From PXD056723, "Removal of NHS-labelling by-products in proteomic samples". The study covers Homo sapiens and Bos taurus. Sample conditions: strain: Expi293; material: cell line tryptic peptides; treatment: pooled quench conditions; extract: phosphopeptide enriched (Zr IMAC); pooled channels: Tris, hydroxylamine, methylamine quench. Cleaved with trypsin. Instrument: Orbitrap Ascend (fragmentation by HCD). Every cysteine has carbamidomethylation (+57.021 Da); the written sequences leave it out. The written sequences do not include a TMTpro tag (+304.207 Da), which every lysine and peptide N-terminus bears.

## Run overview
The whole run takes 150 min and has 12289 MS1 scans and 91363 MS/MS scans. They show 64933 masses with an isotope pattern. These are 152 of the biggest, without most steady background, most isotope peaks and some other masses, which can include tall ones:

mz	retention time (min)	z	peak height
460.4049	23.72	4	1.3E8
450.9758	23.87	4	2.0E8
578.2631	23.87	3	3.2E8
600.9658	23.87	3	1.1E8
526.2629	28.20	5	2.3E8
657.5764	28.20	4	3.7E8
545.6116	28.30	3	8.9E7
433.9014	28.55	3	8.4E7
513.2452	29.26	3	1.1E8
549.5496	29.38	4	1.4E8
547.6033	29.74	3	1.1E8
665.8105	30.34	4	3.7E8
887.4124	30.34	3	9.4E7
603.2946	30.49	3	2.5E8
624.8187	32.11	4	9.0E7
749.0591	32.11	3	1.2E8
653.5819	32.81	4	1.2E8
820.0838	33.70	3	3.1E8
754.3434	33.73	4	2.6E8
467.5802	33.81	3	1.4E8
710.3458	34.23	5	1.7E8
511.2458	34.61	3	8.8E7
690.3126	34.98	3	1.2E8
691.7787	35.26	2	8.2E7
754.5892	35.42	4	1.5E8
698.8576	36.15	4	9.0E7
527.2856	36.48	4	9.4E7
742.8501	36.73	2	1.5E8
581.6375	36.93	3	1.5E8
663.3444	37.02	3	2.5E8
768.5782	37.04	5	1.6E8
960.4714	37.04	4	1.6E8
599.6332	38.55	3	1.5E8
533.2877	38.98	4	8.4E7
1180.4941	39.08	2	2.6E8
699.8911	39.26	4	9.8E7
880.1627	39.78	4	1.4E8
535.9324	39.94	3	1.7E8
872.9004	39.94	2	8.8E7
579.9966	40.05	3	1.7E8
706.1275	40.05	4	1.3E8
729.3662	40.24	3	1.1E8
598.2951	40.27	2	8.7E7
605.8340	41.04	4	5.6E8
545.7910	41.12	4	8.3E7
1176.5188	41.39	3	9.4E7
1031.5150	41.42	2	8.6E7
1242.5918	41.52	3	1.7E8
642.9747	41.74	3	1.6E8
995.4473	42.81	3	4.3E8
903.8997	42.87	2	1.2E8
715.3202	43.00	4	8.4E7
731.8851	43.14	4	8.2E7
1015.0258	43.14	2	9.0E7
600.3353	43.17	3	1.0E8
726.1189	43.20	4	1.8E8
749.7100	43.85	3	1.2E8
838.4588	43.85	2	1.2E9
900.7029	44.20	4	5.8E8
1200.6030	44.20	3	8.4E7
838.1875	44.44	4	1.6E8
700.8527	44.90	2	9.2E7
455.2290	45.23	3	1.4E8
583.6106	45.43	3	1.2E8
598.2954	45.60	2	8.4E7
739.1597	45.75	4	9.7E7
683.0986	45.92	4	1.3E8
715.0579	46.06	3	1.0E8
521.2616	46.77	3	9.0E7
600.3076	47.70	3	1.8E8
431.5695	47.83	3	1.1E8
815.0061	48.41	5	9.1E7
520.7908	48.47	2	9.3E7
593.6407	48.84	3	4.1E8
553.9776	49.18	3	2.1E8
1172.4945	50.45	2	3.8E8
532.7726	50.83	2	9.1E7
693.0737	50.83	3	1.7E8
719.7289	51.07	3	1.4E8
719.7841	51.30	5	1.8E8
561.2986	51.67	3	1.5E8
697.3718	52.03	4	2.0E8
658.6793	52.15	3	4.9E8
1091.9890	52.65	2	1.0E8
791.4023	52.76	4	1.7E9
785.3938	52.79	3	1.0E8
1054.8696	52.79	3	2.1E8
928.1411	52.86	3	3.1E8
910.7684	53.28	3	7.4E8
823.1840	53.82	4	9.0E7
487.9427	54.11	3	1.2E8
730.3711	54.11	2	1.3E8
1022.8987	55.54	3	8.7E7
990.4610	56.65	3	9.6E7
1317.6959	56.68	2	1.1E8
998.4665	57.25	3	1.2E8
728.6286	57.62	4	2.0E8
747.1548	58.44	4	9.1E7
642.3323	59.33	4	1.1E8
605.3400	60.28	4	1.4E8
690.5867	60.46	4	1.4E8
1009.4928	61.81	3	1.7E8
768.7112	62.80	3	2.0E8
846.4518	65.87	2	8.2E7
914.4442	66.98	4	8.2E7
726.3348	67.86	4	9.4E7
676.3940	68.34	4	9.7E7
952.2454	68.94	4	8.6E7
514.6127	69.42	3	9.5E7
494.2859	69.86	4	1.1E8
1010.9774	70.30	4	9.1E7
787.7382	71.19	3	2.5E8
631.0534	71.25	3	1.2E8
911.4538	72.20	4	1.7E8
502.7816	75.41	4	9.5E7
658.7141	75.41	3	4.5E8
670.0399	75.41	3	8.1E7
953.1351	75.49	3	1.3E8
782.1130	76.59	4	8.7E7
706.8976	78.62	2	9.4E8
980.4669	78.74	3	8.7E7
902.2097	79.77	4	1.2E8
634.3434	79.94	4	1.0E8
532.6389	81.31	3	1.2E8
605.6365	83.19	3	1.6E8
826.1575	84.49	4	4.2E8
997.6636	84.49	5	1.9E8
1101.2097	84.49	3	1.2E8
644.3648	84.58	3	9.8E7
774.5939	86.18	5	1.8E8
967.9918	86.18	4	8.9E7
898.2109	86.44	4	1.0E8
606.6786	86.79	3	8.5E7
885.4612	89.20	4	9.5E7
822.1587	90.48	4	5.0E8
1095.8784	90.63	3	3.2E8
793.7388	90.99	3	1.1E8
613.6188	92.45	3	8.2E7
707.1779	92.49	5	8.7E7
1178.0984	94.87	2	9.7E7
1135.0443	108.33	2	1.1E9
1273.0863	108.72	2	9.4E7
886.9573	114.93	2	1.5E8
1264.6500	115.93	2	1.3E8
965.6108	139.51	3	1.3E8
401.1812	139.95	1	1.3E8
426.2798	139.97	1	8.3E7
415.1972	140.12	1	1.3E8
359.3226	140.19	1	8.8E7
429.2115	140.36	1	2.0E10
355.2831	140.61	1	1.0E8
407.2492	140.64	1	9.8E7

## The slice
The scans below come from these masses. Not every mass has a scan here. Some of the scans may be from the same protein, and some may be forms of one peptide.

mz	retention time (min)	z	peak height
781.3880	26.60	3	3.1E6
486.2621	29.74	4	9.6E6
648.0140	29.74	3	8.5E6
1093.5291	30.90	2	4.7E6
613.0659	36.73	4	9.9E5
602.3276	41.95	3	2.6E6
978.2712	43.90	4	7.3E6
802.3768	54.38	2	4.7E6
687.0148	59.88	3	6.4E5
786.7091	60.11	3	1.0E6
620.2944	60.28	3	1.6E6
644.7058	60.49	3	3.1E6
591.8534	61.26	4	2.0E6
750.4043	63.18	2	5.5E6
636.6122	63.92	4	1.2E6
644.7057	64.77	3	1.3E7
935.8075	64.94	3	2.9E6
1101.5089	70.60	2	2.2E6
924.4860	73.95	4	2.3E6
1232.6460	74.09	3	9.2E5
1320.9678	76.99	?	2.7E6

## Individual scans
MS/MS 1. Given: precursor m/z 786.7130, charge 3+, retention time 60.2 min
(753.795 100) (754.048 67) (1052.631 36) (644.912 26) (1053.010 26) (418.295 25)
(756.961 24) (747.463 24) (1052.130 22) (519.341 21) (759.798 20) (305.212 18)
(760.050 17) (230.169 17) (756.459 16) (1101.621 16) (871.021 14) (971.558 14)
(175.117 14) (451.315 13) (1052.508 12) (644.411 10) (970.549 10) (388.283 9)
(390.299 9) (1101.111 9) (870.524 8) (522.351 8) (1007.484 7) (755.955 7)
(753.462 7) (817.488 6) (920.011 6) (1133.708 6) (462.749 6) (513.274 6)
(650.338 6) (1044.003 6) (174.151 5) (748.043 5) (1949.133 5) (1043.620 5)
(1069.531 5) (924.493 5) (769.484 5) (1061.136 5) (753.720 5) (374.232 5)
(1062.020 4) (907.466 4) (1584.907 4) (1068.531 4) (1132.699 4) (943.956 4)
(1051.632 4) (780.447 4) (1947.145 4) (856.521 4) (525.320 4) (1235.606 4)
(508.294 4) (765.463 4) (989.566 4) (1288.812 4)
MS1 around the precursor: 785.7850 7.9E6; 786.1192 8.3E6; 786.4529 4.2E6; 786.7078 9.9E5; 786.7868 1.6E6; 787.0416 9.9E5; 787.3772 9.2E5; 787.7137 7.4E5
Annotated peaks: 175.12 (y1 +R), 525.32 (y4 +PPR), 924.49 (y8), 462.75 (y8++), 513.27 (y9++ +T), 943.96 (y16++), 508.29 (y4-NH3), 907.47 (y8-NH3), 650.34 (b3-H3PO4), 1007.48 (b6-H3PO4), 1235.61 (b8-H3PO4), 754.05 (parent-H3PO4+++), 305.21 (tag ion)
What it could be: {"S[Phospho]FEVEEVETPNSTPPRR": "good"}
Protein: Septin-9 (SEPTIN9, Q9UHD8)

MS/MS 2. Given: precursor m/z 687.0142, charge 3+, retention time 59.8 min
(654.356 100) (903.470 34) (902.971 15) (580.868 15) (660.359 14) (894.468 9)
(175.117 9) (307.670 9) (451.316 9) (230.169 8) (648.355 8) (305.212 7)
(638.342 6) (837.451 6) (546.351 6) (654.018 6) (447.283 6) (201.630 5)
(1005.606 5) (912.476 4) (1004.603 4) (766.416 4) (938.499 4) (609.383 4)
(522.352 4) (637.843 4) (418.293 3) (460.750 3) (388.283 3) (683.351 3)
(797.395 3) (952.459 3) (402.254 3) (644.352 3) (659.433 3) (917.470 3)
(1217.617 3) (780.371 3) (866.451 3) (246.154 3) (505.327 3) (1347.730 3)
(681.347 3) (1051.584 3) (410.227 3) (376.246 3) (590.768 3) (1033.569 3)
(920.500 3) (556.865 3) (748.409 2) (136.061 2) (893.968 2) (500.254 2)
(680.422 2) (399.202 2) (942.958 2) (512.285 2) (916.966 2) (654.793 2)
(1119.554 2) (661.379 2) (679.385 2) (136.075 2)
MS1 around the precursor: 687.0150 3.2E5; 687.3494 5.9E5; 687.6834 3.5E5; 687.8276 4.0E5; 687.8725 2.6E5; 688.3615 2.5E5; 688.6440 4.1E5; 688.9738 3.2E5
Annotated peaks: 175.12 (y1 +R), 246.15 (y2 +A), 402.25 (y3 +R), 201.63 (y3++), 307.67 (y5++ +PD), 418.29 (b1 +L), 505.33 (b2 +S), 679.39 (b4 +SS), 766.42 (b5 +S), 837.45 (b6 +A), 938.50 (b7 +T), 1051.58 (b8 +L), 942.96 (b15++), 500.25 (y4-NH3), 683.35 (y6-H3PO4), 797.40 (y7-H3PO4), 399.20 (y7-H3PO4++), 512.29 (y9-H3PO4++), 661.38 (b4-H2O), 748.41 (b5-H2O), 920.50 (b7-H2O), 1033.57 (b8-H2O), 1347.73 (b11-H3PO4), 893.97 (b15-H3PO4++), 654.36 (parent-H3PO4+++), 681.35 (parent-NH3+++), 305.21 (tag ion)
What it could be: {"LSSSSATLLNS[Phospho]PDRAR": "firm"}
Protein: Ensconsin (MAP7, Q14244)

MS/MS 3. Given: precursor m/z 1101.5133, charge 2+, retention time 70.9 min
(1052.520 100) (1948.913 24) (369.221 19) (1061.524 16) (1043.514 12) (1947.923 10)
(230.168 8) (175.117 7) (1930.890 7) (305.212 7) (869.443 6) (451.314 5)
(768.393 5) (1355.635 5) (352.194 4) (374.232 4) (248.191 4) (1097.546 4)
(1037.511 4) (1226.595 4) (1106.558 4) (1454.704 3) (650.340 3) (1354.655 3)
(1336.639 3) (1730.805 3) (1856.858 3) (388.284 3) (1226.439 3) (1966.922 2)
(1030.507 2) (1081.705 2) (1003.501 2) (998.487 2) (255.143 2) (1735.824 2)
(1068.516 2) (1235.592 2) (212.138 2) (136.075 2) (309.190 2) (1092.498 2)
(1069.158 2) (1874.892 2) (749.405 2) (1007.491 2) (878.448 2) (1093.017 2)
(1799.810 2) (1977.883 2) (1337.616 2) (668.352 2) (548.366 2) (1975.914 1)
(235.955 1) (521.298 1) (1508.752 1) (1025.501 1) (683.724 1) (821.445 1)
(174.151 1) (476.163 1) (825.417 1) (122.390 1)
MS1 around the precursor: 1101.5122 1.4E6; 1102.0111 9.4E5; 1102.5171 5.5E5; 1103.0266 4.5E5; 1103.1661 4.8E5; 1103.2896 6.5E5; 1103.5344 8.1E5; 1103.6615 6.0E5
Against scan 1, this peptide measures about 156.11 Da lighter. Shared peaks include scan 1's y1. Shifted by that mass: scan 1's y4 to 369.22 (y3 here), y8 to 768.39 (y7 here).
Annotated peaks: 175.12 (y1 +R), 369.22 (y3 +PP), 768.39 (y7), 869.44 (y8 +T), 998.49 (y9 +E), 1097.55 (y10 +V), 1226.60 (y11 +E), 1355.64 (y12 +E), 1454.70 (y13 +V), 1730.81 (y15 +FE), 255.14 (y2-NH3), 352.19 (y3-NH3), 1337.62 (y12-H2O), 521.30 (b2-H3PO4), 650.34 (b3-H3PO4), 749.41 (b4-H3PO4), 878.45 (b5-H3PO4), 1007.49 (b6-H3PO4), 1106.56 (b7-H3PO4), 1235.59 (b8-H3PO4), 1336.64 (b9-H3PO4), 1735.82 (b13-H3PO4), 1052.52 (parent-H3PO4++), 1092.50 (parent-H2O++), 305.21 (tag ion)
What it could be: {"S[Phospho]FEVEEVETPNSTPPR": "firm"}
Protein: Septin-9 (SEPTIN9, Q9UHD8)

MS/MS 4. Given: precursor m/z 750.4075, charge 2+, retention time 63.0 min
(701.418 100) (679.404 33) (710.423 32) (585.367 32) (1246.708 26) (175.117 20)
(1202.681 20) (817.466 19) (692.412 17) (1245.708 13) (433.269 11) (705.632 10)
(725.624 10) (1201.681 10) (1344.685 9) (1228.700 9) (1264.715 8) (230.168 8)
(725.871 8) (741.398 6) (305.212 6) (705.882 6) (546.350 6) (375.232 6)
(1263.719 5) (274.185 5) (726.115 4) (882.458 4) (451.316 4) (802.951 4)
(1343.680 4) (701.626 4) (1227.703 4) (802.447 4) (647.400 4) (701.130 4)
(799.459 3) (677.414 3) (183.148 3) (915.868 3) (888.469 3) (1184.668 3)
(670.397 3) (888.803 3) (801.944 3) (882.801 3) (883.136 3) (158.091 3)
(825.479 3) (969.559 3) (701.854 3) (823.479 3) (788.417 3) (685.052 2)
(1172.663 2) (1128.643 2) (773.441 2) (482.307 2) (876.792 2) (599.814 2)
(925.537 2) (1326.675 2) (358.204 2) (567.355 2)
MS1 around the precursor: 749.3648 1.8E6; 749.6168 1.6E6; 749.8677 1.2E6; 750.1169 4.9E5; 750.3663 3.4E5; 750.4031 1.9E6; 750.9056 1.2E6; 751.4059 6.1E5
Annotated peaks: 175.12 (y1 +R), 274.19 (y2 +V), 375.23 (y3 +T), 585.37 (y5 +PI), 433.27 (b1 +Q), 546.35 (b2 +I), 647.40 (b3 +T), 158.09 (y1-NH3), 358.20 (y3-NH3), 567.36 (y5-H2O), 969.56 (y9-H3PO4), 817.47 (b5-H3PO4), 1128.64 (b8-H3PO4), 701.42 (parent-H3PO4++), 741.40 (parent-H2O++), 305.21 (tag ion)
What it could be: {"QITTS[Phospho]PITVR": "good", "QITT[Phospho]SPITVR": "speculative"}
Same sequence; the site is what is uncertain.
Protein: Serine/threonine-protein kinase LATS1 (LATS1, O95835)

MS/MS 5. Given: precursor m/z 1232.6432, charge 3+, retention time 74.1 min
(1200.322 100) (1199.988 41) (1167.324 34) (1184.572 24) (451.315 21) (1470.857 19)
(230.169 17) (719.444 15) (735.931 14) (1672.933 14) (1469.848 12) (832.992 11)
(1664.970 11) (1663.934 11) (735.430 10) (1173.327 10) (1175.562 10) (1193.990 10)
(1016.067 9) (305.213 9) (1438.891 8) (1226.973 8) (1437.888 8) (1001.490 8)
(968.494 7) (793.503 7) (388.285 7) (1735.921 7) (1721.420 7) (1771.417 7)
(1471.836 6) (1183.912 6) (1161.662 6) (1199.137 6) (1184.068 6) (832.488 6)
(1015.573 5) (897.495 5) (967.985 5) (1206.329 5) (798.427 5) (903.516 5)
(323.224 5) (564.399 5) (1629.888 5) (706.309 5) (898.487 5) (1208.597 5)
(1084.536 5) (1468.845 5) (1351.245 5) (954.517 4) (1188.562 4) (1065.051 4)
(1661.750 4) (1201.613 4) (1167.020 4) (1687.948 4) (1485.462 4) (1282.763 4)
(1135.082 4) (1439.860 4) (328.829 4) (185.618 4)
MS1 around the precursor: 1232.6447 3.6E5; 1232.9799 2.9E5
Annotated peaks: 451.32 (y1 +K), 564.40 (y2 +L), 793.50 (y4 +QT), 1437.89 (y7 +PKD), 719.44 (y7++), 832.49 (y9++ +PE), 798.43 (b5), 897.50 (b6 +V), 954.52 (b7 +G), 1015.57 (y13-H3PO4++), 1469.85 (b9-H3PO4), 735.43 (b9-H3PO4++), 305.21 (tag ion), 735.93 (b9-H3PO4++ isotope), 832.99 (y9++ isotope), 1016.07 (y13-H3PO4++ isotope), 1438.89 (y7 isotope), 1470.86 (b9-H3PO4 isotope)
What it could be: {"TSSAFVGKT[Phospho]PEAS[Phospho]PEPKDQTLK as its M+1 isotope": "good"}
Protein: 26S proteasome non-ATPase regulatory subunit 1 (PSMD1, Q99460)

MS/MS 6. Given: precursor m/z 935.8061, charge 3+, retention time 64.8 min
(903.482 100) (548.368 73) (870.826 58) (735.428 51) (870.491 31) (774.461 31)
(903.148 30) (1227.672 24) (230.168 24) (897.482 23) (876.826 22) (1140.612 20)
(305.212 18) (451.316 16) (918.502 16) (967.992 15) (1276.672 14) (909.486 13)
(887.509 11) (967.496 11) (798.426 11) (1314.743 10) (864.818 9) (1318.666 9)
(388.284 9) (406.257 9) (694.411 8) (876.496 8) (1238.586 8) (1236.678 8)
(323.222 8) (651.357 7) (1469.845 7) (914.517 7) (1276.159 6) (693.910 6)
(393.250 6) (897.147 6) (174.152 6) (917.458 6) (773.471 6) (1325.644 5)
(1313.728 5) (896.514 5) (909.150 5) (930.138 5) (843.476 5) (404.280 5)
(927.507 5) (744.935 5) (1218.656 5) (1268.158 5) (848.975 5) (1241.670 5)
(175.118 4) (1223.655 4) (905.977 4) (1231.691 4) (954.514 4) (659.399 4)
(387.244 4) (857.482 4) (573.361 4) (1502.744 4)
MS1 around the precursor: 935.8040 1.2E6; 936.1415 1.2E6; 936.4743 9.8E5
Annotated peaks: 451.32 (y1 +K), 548.37 (y2 +P), 774.46 (y4 +PE), 1238.59 (y8), 406.26 (b1 +T), 651.36 (b4 +SSA), 798.43 (b5 +F), 954.51 (b7 +VG), 693.91 (b8++ +K), 659.40 (y3-H2O), 843.48 (y5-H3PO4), 914.52 (y6-H3PO4), 1140.61 (y8-H3PO4), 905.98 (y11-H3PO4++), 1469.85 (b9-H3PO4), 735.43 (b9-H3PO4++), 967.50 (b13-H3PO4++), 903.15 (parent-H3PO4+++), 930.14 (parent-NH3+++), 305.21 (tag ion), 694.41 (b8++ isotope), 967.99 (b13-H3PO4++ isotope)
What it could be: {"TSSAFVGKT[Phospho]PEAS[Phospho]PEPK": "firm"}
Protein: 26S proteasome non-ATPase regulatory subunit 1 (PSMD1, Q99460)

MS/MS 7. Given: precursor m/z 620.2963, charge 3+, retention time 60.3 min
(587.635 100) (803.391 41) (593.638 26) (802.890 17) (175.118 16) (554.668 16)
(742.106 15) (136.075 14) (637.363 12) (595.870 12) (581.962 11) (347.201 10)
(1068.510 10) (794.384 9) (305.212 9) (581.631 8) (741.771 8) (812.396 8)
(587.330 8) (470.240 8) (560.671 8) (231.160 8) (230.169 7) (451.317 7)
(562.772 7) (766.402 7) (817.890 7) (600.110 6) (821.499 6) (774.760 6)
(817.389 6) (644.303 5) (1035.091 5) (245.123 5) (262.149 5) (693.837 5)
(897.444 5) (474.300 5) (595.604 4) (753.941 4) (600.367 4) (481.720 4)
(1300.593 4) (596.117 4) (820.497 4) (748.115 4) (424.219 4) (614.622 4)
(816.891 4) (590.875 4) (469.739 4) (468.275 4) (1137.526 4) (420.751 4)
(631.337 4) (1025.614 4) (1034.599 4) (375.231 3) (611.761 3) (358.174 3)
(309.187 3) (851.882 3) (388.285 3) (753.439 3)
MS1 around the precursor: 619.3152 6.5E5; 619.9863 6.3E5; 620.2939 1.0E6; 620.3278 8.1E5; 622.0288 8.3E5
Annotated peaks: 175.12 (y1 +R), 262.15 (y2 +S), 375.23 (y3 +I), 474.30 (y4 +V), 637.36 (y5 +Y), 766.40 (y6 +E), 897.44 (y7 +M), 1068.51 (y9 +GN), 231.16 (b1++ +R), 481.72 (b5++), 611.76 (b7++ +ME), 245.12 (y2-NH3), 1137.53 (y10-H3PO4), 1300.59 (y11-H3PO4), 347.20 (b3-H3PO4++), 562.77 (b7-H3PO4++), 644.30 (b8-H3PO4++), 693.84 (b9-H3PO4++), 587.64 (parent-H3PO4+++), 614.62 (parent-NH3+++), 136.08 (imm. Y), 305.21 (tag ion)
What it could be: {"RYS[Phospho]GNMEYVISR": "firm"}
Protein: Serine/threonine-protein kinase LATS1 (LATS1, O95835)

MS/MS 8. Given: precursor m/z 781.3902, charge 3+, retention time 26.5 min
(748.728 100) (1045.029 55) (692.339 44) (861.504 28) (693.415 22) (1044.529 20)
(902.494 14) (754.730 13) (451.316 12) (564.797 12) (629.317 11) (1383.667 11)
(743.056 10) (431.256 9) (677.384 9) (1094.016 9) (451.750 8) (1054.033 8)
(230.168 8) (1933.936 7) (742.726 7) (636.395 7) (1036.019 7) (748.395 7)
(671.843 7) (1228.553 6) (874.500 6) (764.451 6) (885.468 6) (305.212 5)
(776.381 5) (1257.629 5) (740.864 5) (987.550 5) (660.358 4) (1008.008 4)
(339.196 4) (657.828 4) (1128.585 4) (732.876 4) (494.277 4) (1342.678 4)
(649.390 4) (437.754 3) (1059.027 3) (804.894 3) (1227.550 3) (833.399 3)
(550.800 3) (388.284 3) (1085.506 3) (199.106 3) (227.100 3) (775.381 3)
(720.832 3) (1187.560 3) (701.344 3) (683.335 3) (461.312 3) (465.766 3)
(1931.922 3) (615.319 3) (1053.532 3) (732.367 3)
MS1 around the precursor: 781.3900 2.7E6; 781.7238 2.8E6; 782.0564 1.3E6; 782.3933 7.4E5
Annotated peaks: 451.32 (y1 +K), 636.40 (y3 +GQ), 693.42 (y4 +G), 764.45 (y5 +A), 861.50 (y6 +P), 431.26 (y6++), 720.83 (y11++), 461.31 (b1 +R), 677.38 (b3 +SE), 339.20 (b3++), 902.49 (b5 +PQ), 451.75 (b5++), 1128.59 (b7 +PE), 564.80 (b7++), 1257.63 (b8 +E), 629.32 (b8++), 657.83 (b9++ +G), 465.77 (y7-H3PO4++), 987.55 (y8-H3PO4), 494.28 (y8-H3PO4++), 1342.68 (y11-H3PO4), 671.84 (y11-H3PO4++), 660.36 (b3-NH3), 885.47 (b5-NH3), 1383.67 (b10-H3PO4), 692.34 (b10-H3PO4++), 740.86 (b11-H3PO4++), 776.38 (b12-H3PO4++), 804.89 (b13-H3PO4++), 649.39 (a3), 874.50 (a5), 748.73 (parent-H3PO4+++), 775.38 (parent-H2O+++), 199.11 (int(EP-CO)), 227.10 (int(EP)), 305.21 (tag ion)
What it could be: {"RSEPQPEEGS[Phospho]PAGGQK": "firm"}
Protein: DNA (cytosine-5)-methyltransferase 3A (DNMT3A, Q9Y6K1)

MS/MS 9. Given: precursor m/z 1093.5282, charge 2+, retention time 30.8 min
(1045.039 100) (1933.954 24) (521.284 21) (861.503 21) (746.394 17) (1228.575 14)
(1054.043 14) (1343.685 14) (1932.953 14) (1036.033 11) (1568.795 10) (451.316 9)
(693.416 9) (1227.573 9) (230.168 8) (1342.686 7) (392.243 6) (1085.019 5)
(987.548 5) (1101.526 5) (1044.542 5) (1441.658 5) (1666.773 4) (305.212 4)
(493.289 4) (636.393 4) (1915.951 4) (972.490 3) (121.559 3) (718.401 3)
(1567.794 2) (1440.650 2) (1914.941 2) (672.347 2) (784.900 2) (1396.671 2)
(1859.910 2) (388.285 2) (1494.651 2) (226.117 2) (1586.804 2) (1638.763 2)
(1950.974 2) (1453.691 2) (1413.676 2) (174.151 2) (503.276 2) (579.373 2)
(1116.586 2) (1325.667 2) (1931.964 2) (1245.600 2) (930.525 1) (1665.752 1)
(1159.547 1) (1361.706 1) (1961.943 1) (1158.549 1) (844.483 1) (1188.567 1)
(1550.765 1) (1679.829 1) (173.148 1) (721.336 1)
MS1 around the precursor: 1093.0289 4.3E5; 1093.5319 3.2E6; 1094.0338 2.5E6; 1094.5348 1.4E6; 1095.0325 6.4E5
Relative to scan 8, the neutral mass is about 156.11 Da lighter. Recurring here: scan 8's y1, y3, y4 and y6. Moved by the same mass: that scan's b3 to 521.28 (b2 here), b5 to 746.39 (b4 here), b7 to 972.49 (b6 here), b8 to 1101.53 (b7 here).
Annotated peaks: 451.32 (y1 +K), 579.37 (y2 +Q), 636.39 (y3 +G), 693.42 (y4 +G), 861.50 (y6 +PA), 1440.65 (y11), 1665.75 (y13 +PQ), 392.24 (b1 +S), 521.28 (b2 +E), 746.39 (b4 +PQ), 972.49 (b6 +PE), 1101.53 (b7 +E), 1158.55 (b8 +G), 844.48 (y6-NH3), 930.53 (y7-H3PO4), 987.55 (y8-H3PO4), 1116.59 (y9-H3PO4), 1342.69 (y11-H3PO4), 1567.79 (y13-H3PO4), 503.28 (b2-H2O), 1227.57 (b9-H3PO4), 493.29 (a2), 718.40 (a4), 1044.54 (parent-H3PO4++), 1085.02 (parent-NH3++), 226.12 (int(PAG)), 305.21 (tag ion), 1159.55 (b8 isotope)
What it could be: {"SEPQPEEGS[Phospho]PAGGQK": "firm"}
Protein: DNA (cytosine-5)-methyltransferase 3A (DNMT3A, Q9Y6K1)

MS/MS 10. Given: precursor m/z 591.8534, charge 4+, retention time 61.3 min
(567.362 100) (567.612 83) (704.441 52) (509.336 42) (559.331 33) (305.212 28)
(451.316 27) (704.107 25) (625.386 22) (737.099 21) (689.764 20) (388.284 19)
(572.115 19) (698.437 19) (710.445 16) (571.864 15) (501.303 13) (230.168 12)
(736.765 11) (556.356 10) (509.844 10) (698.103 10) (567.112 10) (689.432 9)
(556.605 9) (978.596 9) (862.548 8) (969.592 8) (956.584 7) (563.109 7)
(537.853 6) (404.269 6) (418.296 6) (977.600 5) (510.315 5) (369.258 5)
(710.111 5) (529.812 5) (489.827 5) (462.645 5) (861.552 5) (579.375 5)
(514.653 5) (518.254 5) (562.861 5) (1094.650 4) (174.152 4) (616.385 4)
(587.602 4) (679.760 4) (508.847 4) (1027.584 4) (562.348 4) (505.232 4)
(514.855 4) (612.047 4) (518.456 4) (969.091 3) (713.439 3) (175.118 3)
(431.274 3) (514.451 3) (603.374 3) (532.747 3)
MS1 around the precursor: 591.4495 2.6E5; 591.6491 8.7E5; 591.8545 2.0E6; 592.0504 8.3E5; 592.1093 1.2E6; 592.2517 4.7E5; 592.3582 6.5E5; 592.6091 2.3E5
Annotated peaks: 451.32 (y1 +K), 404.27 (y4++ +TVR), 509.34 (y6++ +PI), 369.26 (b1++ +K), 489.83 (b3++ +QI), 625.39 (b6-H3PO4++), 567.36 (parent-H3PO4++++), 587.60 (parent-NH3++++), 305.21 (tag ion), 567.61 (parent-H3PO4++++ isotope)
What it could be: {"KQITTS[Phospho]PITVRK": "tentative", "KQIT[Phospho]TSPITVRK": "speculative"}
Same sequence; the site is what is uncertain.
Protein: Serine/threonine-protein kinase LATS1 (LATS1, O95835)

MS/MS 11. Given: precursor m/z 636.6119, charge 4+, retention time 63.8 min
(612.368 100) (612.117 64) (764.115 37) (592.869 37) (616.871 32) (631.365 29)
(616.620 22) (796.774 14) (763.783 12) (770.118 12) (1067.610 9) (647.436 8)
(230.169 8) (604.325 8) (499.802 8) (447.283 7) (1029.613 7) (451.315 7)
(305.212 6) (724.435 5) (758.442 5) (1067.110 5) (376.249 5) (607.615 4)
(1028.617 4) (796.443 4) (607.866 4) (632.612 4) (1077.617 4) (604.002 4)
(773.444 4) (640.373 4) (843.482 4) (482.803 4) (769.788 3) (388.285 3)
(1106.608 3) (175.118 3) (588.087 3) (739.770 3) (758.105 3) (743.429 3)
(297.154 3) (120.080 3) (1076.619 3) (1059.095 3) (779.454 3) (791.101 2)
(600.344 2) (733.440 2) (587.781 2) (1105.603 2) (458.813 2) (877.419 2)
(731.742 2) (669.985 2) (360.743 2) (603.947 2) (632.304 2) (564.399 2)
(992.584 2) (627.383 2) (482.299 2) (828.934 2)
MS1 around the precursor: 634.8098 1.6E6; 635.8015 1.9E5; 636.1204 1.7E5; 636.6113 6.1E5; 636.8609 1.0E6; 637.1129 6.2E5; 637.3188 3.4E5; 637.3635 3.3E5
Annotated peaks: 451.32 (y1 +K), 647.44 (y3 +PV), 458.81 (y5++ +IR), 592.87 (y8++ +PGN), 376.25 (b1 +A), 447.28 (b2 +A), 743.43 (b5 +PAQ), 499.80 (b7++ +VR), 627.38 (y9-H3PO4++), 724.44 (y11-H3PO4++), 631.37 (b10-H3PO4++), 612.12 (parent-H3PO4++++), 297.15 (int(PAQ)), 305.21 (tag ion), 612.37 (parent-H3PO4++++ isotope)
What it could be: {"AAPAQVRPPS[Phospho]PGNIRPVK": "firm"}
Protein: Ensconsin (MAP7, Q14244)

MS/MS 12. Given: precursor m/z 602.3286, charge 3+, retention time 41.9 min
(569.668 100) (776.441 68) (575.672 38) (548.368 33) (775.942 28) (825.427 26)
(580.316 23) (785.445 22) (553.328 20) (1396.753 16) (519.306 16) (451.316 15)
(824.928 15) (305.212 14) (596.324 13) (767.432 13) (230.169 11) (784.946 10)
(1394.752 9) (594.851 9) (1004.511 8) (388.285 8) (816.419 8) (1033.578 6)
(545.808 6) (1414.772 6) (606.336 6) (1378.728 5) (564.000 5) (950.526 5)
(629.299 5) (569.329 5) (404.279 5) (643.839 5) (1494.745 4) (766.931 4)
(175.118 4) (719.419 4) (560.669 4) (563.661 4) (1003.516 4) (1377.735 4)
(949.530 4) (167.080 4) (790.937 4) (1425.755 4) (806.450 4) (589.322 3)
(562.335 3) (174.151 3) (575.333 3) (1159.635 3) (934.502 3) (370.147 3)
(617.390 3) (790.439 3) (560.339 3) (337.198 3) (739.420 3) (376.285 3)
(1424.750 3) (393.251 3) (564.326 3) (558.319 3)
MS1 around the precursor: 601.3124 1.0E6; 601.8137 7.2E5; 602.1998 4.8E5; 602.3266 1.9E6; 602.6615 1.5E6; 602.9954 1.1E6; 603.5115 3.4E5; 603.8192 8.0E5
Annotated peaks: 451.32 (y1 +K), 548.37 (y2 +P), 643.84 (y8++), 404.28 (b1 +V), 519.31 (b2 +D), 606.34 (b3 +S), 719.42 (b4 +L), 806.45 (b5 +S), 934.50 (b6 +Q), 545.81 (b7++ +R), 617.39 (y3-H3PO4), 594.85 (y8-H3PO4++), 1159.64 (b8-H3PO4), 580.32 (b8-H3PO4++), 376.29 (a1), 569.67 (parent-H3PO4+++), 596.32 (parent-H2O+++), 305.21 (tag ion)
What it could be: {"VDSLSQRS[Phospho]PK": "firm"}
Protein: Septin-9 (SEPTIN9, Q9UHD8)

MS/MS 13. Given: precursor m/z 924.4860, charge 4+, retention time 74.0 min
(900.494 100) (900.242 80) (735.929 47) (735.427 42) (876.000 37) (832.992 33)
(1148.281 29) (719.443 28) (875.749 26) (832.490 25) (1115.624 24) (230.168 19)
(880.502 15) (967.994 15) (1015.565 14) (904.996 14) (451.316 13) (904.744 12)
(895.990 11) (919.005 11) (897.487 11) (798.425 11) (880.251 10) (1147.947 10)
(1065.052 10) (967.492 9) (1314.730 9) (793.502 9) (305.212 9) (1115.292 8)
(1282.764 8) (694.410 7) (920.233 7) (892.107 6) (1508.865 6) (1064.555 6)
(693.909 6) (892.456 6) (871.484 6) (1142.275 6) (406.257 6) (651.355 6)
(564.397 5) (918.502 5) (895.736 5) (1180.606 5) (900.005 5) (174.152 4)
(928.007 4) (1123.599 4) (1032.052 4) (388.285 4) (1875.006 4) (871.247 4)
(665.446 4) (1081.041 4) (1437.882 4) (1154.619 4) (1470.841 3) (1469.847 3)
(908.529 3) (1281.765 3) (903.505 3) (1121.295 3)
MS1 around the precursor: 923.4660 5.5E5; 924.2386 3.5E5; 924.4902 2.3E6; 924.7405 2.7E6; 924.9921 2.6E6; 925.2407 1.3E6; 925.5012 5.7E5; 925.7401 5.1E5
Compared with scan 6, this peptide measures about 889.52 Da heavier. The peaks in common include that scan's b1, b4, b5, b8++ and y1. Moved by the same mass: scan 6's y2 to 1437.88 (y7 here).
Annotated peaks: 451.32 (y1 +K), 564.40 (y2 +L), 665.45 (y3 +T), 793.50 (y4 +Q), 908.53 (y5 +D), 1437.88 (y7 +PK), 719.44 (y7++), 832.49 (y9++ +PE), 1064.56 (y13++), 406.26 (b1 +T), 651.36 (b4 +SSA), 798.43 (b5 +F), 897.49 (b6 +V), 693.91 (b8++ +GK), 1015.57 (y13-H3PO4++), 1469.85 (b9-H3PO4), 735.43 (b9-H3PO4++), 967.49 (b13-H3PO4++), 920.23 (parent-NH3++++), 305.21 (tag ion), 694.41 (b8++ isotope), 735.93 (b9-H3PO4++ isotope), 832.99 (y9++ isotope), 967.99 (b13-H3PO4++ isotope), 1065.05 (y13++ isotope), 1470.84 (b9-H3PO4 isotope)
What it could be: {"TSSAFVGKT[Phospho]PEAS[Phospho]PEPKDQTLK": "firm"}
Protein: 26S proteasome non-ATPase regulatory subunit 1 (PSMD1, Q99460)

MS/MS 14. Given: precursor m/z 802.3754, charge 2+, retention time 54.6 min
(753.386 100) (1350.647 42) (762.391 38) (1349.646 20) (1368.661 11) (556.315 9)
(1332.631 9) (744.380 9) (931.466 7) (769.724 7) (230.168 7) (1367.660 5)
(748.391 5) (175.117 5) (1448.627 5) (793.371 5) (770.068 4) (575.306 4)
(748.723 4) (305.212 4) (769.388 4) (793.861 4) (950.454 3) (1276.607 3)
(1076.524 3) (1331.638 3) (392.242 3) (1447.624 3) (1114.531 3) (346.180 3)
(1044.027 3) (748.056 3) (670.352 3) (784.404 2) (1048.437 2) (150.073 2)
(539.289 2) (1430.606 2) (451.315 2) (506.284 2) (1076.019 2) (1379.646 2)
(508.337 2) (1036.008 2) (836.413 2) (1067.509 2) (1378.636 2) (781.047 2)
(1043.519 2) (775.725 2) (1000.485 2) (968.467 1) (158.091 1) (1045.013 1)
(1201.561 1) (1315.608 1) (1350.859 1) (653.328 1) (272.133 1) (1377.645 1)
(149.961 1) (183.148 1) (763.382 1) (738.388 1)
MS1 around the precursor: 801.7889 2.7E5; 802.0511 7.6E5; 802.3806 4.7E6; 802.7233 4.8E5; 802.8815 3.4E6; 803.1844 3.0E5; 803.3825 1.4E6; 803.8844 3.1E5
Annotated peaks: 175.12 (y1 +R), 346.18 (y3 +GN), 556.32 (y5 +PL), 670.35 (y6 +N), 784.40 (y7 +N), 931.47 (y8 +F), 392.24 (b1 +S), 506.28 (b2 +N), 1048.44 (b6), 158.09 (y1-NH3), 272.13 (y2-NH3), 539.29 (y5-NH3), 653.33 (y6-NH3), 1000.49 (y9-H3PO4), 1114.53 (y10-H3PO4), 575.31 (b3-H3PO4), 836.41 (b5-H3PO4), 950.45 (b6-H3PO4), 1331.64 (b10-H3PO4), 753.39 (parent-H3PO4++), 793.37 (parent-H2O++), 793.86 (parent-NH3++), 305.21 (tag ion)
What it could be: {"SNS[Phospho]FNNPLGNR": "firm"}
Protein: Serine/threonine-protein kinase LATS1 (LATS1, O95835)

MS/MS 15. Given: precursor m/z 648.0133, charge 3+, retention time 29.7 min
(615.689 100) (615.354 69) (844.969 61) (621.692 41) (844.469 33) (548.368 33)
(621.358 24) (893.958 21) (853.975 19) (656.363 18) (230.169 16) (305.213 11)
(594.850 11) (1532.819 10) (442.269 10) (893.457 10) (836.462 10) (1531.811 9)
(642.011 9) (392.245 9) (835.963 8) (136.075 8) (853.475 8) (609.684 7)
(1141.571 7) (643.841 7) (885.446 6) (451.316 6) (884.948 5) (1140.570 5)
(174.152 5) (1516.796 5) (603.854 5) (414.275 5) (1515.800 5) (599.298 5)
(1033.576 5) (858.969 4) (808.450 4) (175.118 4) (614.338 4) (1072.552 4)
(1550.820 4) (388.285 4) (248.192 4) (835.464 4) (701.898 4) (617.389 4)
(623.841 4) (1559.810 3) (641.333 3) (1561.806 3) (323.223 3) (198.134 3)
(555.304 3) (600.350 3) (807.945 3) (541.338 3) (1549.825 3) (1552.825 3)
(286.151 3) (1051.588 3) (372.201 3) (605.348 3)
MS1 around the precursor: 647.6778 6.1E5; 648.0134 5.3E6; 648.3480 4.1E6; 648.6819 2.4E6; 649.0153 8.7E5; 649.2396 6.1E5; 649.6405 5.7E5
Compared with scan 12, this peptide measures about 137.05 Da heavier. Recurring here: that scan's y1, y2 and y8++. Moved by the same mass, divided by the ion's charge: scan 12's b1 to 541.34 (b2 here), b2 to 656.36 (b3 here), b7++ to 614.34 (b8++ here).
Annotated peaks: 451.32 (y1 +K), 548.37 (y2 +P), 643.84 (y8++), 442.27 (b1 +H), 541.34 (b2 +V), 656.36 (b3 +D), 372.20 (b4++ +S), 614.34 (b8++), 617.39 (y3-H3PO4), 594.85 (y8-H3PO4++), 701.90 (y10-H3PO4++), 414.28 (a1), 615.35 (parent-H3PO4+++), 642.01 (parent-H2O+++), 305.21 (tag ion), 615.69 (parent-H3PO4+++ isotope)
What it could be: {"HVDSLSQRS[Phospho]PK": "good"}
Protein: Septin-9 (SEPTIN9, Q9UHD8)

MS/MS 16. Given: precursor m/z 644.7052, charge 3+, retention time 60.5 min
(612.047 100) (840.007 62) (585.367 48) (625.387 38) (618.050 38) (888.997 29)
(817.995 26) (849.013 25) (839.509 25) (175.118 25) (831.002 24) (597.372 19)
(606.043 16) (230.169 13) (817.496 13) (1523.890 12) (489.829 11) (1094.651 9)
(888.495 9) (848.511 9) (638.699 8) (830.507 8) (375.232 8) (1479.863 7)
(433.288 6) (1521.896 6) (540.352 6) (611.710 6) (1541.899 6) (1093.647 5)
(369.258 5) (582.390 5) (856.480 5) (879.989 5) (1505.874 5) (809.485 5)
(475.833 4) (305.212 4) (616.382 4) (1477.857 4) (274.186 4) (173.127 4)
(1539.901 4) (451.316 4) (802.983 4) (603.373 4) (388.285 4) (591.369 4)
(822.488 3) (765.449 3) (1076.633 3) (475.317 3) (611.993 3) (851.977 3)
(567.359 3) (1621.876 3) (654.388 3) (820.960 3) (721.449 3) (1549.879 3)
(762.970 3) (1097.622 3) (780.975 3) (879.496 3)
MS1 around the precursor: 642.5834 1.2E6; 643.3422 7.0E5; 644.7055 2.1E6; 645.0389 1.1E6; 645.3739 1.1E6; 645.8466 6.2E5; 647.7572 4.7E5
Compared with scan 4, the neutral mass is about 432.29 Da heavier. Recurring here: that scan's y1, y2, y3 and y5.
Annotated peaks: 175.12 (y1 +R), 274.19 (y2 +V), 375.23 (y3 +T), 585.37 (y5 +PI), 369.26 (b1++ +K), 433.29 (b2++ +Q), 489.83 (b3++ +I), 540.35 (b4++ +T), 879.50 (b10++), 567.36 (y5-H2O), 654.39 (y6-H3PO4), 856.48 (y8-H3PO4), 1097.62 (y10-H3PO4), 625.39 (b6-H3PO4++), 780.98 (b9-H3PO4++), 820.96 (b9-H2O++), 830.51 (b10-H3PO4++), 612.05 (parent-H3PO4+++), 638.70 (parent-H2O+++), 305.21 (tag ion)
What it could be: {"KQITTS[Phospho]PITVR": "firm"}
Protein: Serine/threonine-protein kinase LATS1 (LATS1, O95835)

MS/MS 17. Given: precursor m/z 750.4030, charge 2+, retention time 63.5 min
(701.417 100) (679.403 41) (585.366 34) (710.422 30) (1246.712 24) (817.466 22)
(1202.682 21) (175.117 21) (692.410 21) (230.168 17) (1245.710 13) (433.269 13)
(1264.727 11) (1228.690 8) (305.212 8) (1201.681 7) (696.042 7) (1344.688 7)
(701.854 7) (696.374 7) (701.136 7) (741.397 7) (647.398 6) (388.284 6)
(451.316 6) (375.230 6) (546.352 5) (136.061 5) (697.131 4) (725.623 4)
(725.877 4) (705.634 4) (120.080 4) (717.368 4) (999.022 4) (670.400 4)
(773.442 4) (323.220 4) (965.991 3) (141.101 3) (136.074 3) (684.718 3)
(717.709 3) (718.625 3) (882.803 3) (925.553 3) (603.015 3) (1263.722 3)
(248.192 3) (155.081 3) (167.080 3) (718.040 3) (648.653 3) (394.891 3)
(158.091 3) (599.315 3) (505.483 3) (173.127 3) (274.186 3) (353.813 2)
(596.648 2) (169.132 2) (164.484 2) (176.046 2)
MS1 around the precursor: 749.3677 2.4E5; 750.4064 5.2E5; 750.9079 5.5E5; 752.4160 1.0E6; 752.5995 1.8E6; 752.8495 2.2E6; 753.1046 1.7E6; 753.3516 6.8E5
The same precursor as scan 4 and at about the same time. Shared peaks include that scan's b1, b2, b3, y1, y2, y3 and y5.
Annotated peaks: 175.12 (y1 +R), 274.19 (y2 +V), 375.23 (y3 +T), 585.37 (y5 +PI), 433.27 (b1 +Q), 546.35 (b2 +I), 647.40 (b3 +T), 158.09 (y1-NH3), 817.47 (b5-H3PO4), 701.42 (parent-H3PO4++), 741.40 (parent-H2O++), 305.21 (tag ion)
What it could be: {"QITTS[Phospho]PITVR": "good", "QITT[Phospho]SPITVR": "speculative"}
Same sequence; the site is what is uncertain.
Protein: Serine/threonine-protein kinase LATS1 (LATS1, O95835)

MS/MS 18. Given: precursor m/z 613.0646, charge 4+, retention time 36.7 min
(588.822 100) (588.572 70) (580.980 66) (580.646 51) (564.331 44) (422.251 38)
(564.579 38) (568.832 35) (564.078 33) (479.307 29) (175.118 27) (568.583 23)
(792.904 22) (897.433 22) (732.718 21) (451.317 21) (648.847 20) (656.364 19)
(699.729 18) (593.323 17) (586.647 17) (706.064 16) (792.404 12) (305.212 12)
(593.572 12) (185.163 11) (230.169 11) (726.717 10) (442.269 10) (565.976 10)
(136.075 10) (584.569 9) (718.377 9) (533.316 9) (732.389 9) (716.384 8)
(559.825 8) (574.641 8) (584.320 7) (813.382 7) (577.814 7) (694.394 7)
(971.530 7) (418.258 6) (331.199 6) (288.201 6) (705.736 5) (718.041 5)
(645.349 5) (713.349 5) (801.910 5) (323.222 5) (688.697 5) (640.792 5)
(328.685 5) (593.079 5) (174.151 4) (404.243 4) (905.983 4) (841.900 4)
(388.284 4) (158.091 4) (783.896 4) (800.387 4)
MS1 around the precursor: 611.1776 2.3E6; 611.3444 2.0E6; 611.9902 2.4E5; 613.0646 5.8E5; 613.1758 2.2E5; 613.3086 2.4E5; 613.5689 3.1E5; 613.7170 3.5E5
Annotated peaks: 175.12 (y1 +R), 288.20 (y2 +L), 442.27 (b1 +H), 656.36 (b3 +VD), 328.69 (b3++), 158.09 (y1-NH3), 479.31 (y6-H3PO4++), 648.85 (b9-H3PO4++), 588.57 (parent-H3PO4++++), 305.21 (tag ion), 588.82 (parent-H3PO4++++ isotope)
What it could be: {"HVDSLSQRS[Phospho]PKAS[Phospho]LR": "fair", "HVDSLS[Phospho]QRSPKAS[Phospho]LR": "speculative", "HVDS[Phospho]LSQRSPKAS[Phospho]LR": "speculative"}
Same sequence; the site is what is uncertain.
Protein: Septin-9 (SEPTIN9, Q9UHD8)

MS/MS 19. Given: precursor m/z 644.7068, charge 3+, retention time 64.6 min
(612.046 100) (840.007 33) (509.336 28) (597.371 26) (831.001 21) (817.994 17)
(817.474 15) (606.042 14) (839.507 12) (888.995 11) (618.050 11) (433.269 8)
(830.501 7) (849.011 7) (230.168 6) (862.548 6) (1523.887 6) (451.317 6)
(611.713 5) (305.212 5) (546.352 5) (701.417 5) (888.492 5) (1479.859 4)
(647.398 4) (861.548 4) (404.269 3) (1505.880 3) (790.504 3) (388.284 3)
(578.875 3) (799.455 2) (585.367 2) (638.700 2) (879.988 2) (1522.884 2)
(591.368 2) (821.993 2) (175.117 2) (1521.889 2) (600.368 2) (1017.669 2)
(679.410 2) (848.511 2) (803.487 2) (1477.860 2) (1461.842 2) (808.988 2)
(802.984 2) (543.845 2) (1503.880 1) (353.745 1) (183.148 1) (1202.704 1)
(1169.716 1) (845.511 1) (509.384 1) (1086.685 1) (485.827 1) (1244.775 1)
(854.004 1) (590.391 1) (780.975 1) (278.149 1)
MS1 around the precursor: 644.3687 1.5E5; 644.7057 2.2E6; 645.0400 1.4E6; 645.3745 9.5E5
Relative to scan 4, this peptide measures about 432.30 Da heavier. Shared peaks include that scan's b1, b2 and b3. Moved by the same mass: that scan's y5 to 1017.67 (y6 here).
Annotated peaks: 451.32 (y1 +K), 353.75 (y3++ +VR), 404.27 (y4++ +T), 1017.67 (y6 +PI), 509.34 (y6++), 433.27 (b1 +Q), 546.35 (b2 +I), 647.40 (b3 +T), 590.39 (y2-NH3), 790.50 (y4-NH3), 1086.69 (y7-H3PO4), 543.85 (y7-H3PO4++), 817.47 (b5-H3PO4), 612.05 (parent-H3PO4+++), 638.70 (parent-H2O+++), 305.21 (tag ion)
What it could be: {"QITTS[Phospho]PITVRK": "firm"}
Protein: Serine/threonine-protein kinase LATS1 (LATS1, O95835)

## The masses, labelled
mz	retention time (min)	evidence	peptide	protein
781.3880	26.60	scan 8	RSEPQPEEGS[Phospho]PAGGQK	DNMT3A
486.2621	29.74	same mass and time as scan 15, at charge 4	HVDSLSQRS[Phospho]PK	SEPTIN9
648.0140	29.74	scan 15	HVDSLSQRS[Phospho]PK	SEPTIN9
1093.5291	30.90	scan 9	SEPQPEEGS[Phospho]PAGGQK	DNMT3A
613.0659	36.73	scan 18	HVDSLSQRS[Phospho]PKAS[Phospho]LR (site uncertain)	SEPTIN9
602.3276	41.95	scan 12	VDSLSQRS[Phospho]PK	SEPTIN9
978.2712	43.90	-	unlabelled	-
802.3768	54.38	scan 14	SNS[Phospho]FNNPLGNR	LATS1
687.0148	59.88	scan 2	LSSSSATLLNS[Phospho]PDRAR	MAP7
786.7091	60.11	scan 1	S[Phospho]FEVEEVETPNSTPPRR	SEPTIN9
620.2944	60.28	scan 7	RYS[Phospho]GNMEYVISR	LATS1
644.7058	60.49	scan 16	KQITTS[Phospho]PITVR	LATS1
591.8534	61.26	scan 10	KQITTS[Phospho]PITVRK (site uncertain)	LATS1
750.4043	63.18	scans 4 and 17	QITTS[Phospho]PITVR (site uncertain)	LATS1
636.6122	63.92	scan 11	AAPAQVRPPS[Phospho]PGNIRPVK	MAP7
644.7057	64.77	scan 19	QITTS[Phospho]PITVRK	LATS1
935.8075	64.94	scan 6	TSSAFVGKT[Phospho]PEAS[Phospho]PEPK	PSMD1
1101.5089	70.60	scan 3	S[Phospho]FEVEEVETPNSTPPR	SEPTIN9
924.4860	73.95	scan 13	TSSAFVGKT[Phospho]PEAS[Phospho]PEPKDQTLK	PSMD1
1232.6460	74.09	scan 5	TSSAFVGKT[Phospho]PEAS[Phospho]PEPKDQTLK as its M+1 isotope	PSMD1
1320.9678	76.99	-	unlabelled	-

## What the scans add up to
- Scans 1, 3, 12, 15 and 18: 5 peptides of Septin-9 (SEPTIN9, Q9UHD8). These scans cover residues 30-46 and 77-91 of its 586 residues.
- Scans 2 and 11: 2 peptides of Ensconsin (MAP7, Q14244). These scans cover residues 199-214 and 356-373 of its 749 residues.
- Scans 4, 7, 10, 14, 16, 17 and 19: 6 peptides of Serine/threonine-protein kinase LATS1 (LATS1, O95835). These scans cover residues 276-287, 462-472 and 608-619 of its 1130 residues.
- Scans 5, 6 and 13: 2 peptides of 26S proteasome non-ATPase regulatory subunit 1 (PSMD1, Q99460). These scans cover residues 303-324 of its 953 residues.
- Scans 8 and 9: 2 peptides of DNA (cytosine-5)-methyltransferase 3A (DNMT3A, Q9Y6K1). These scans cover residues 96-111 of its 912 residues.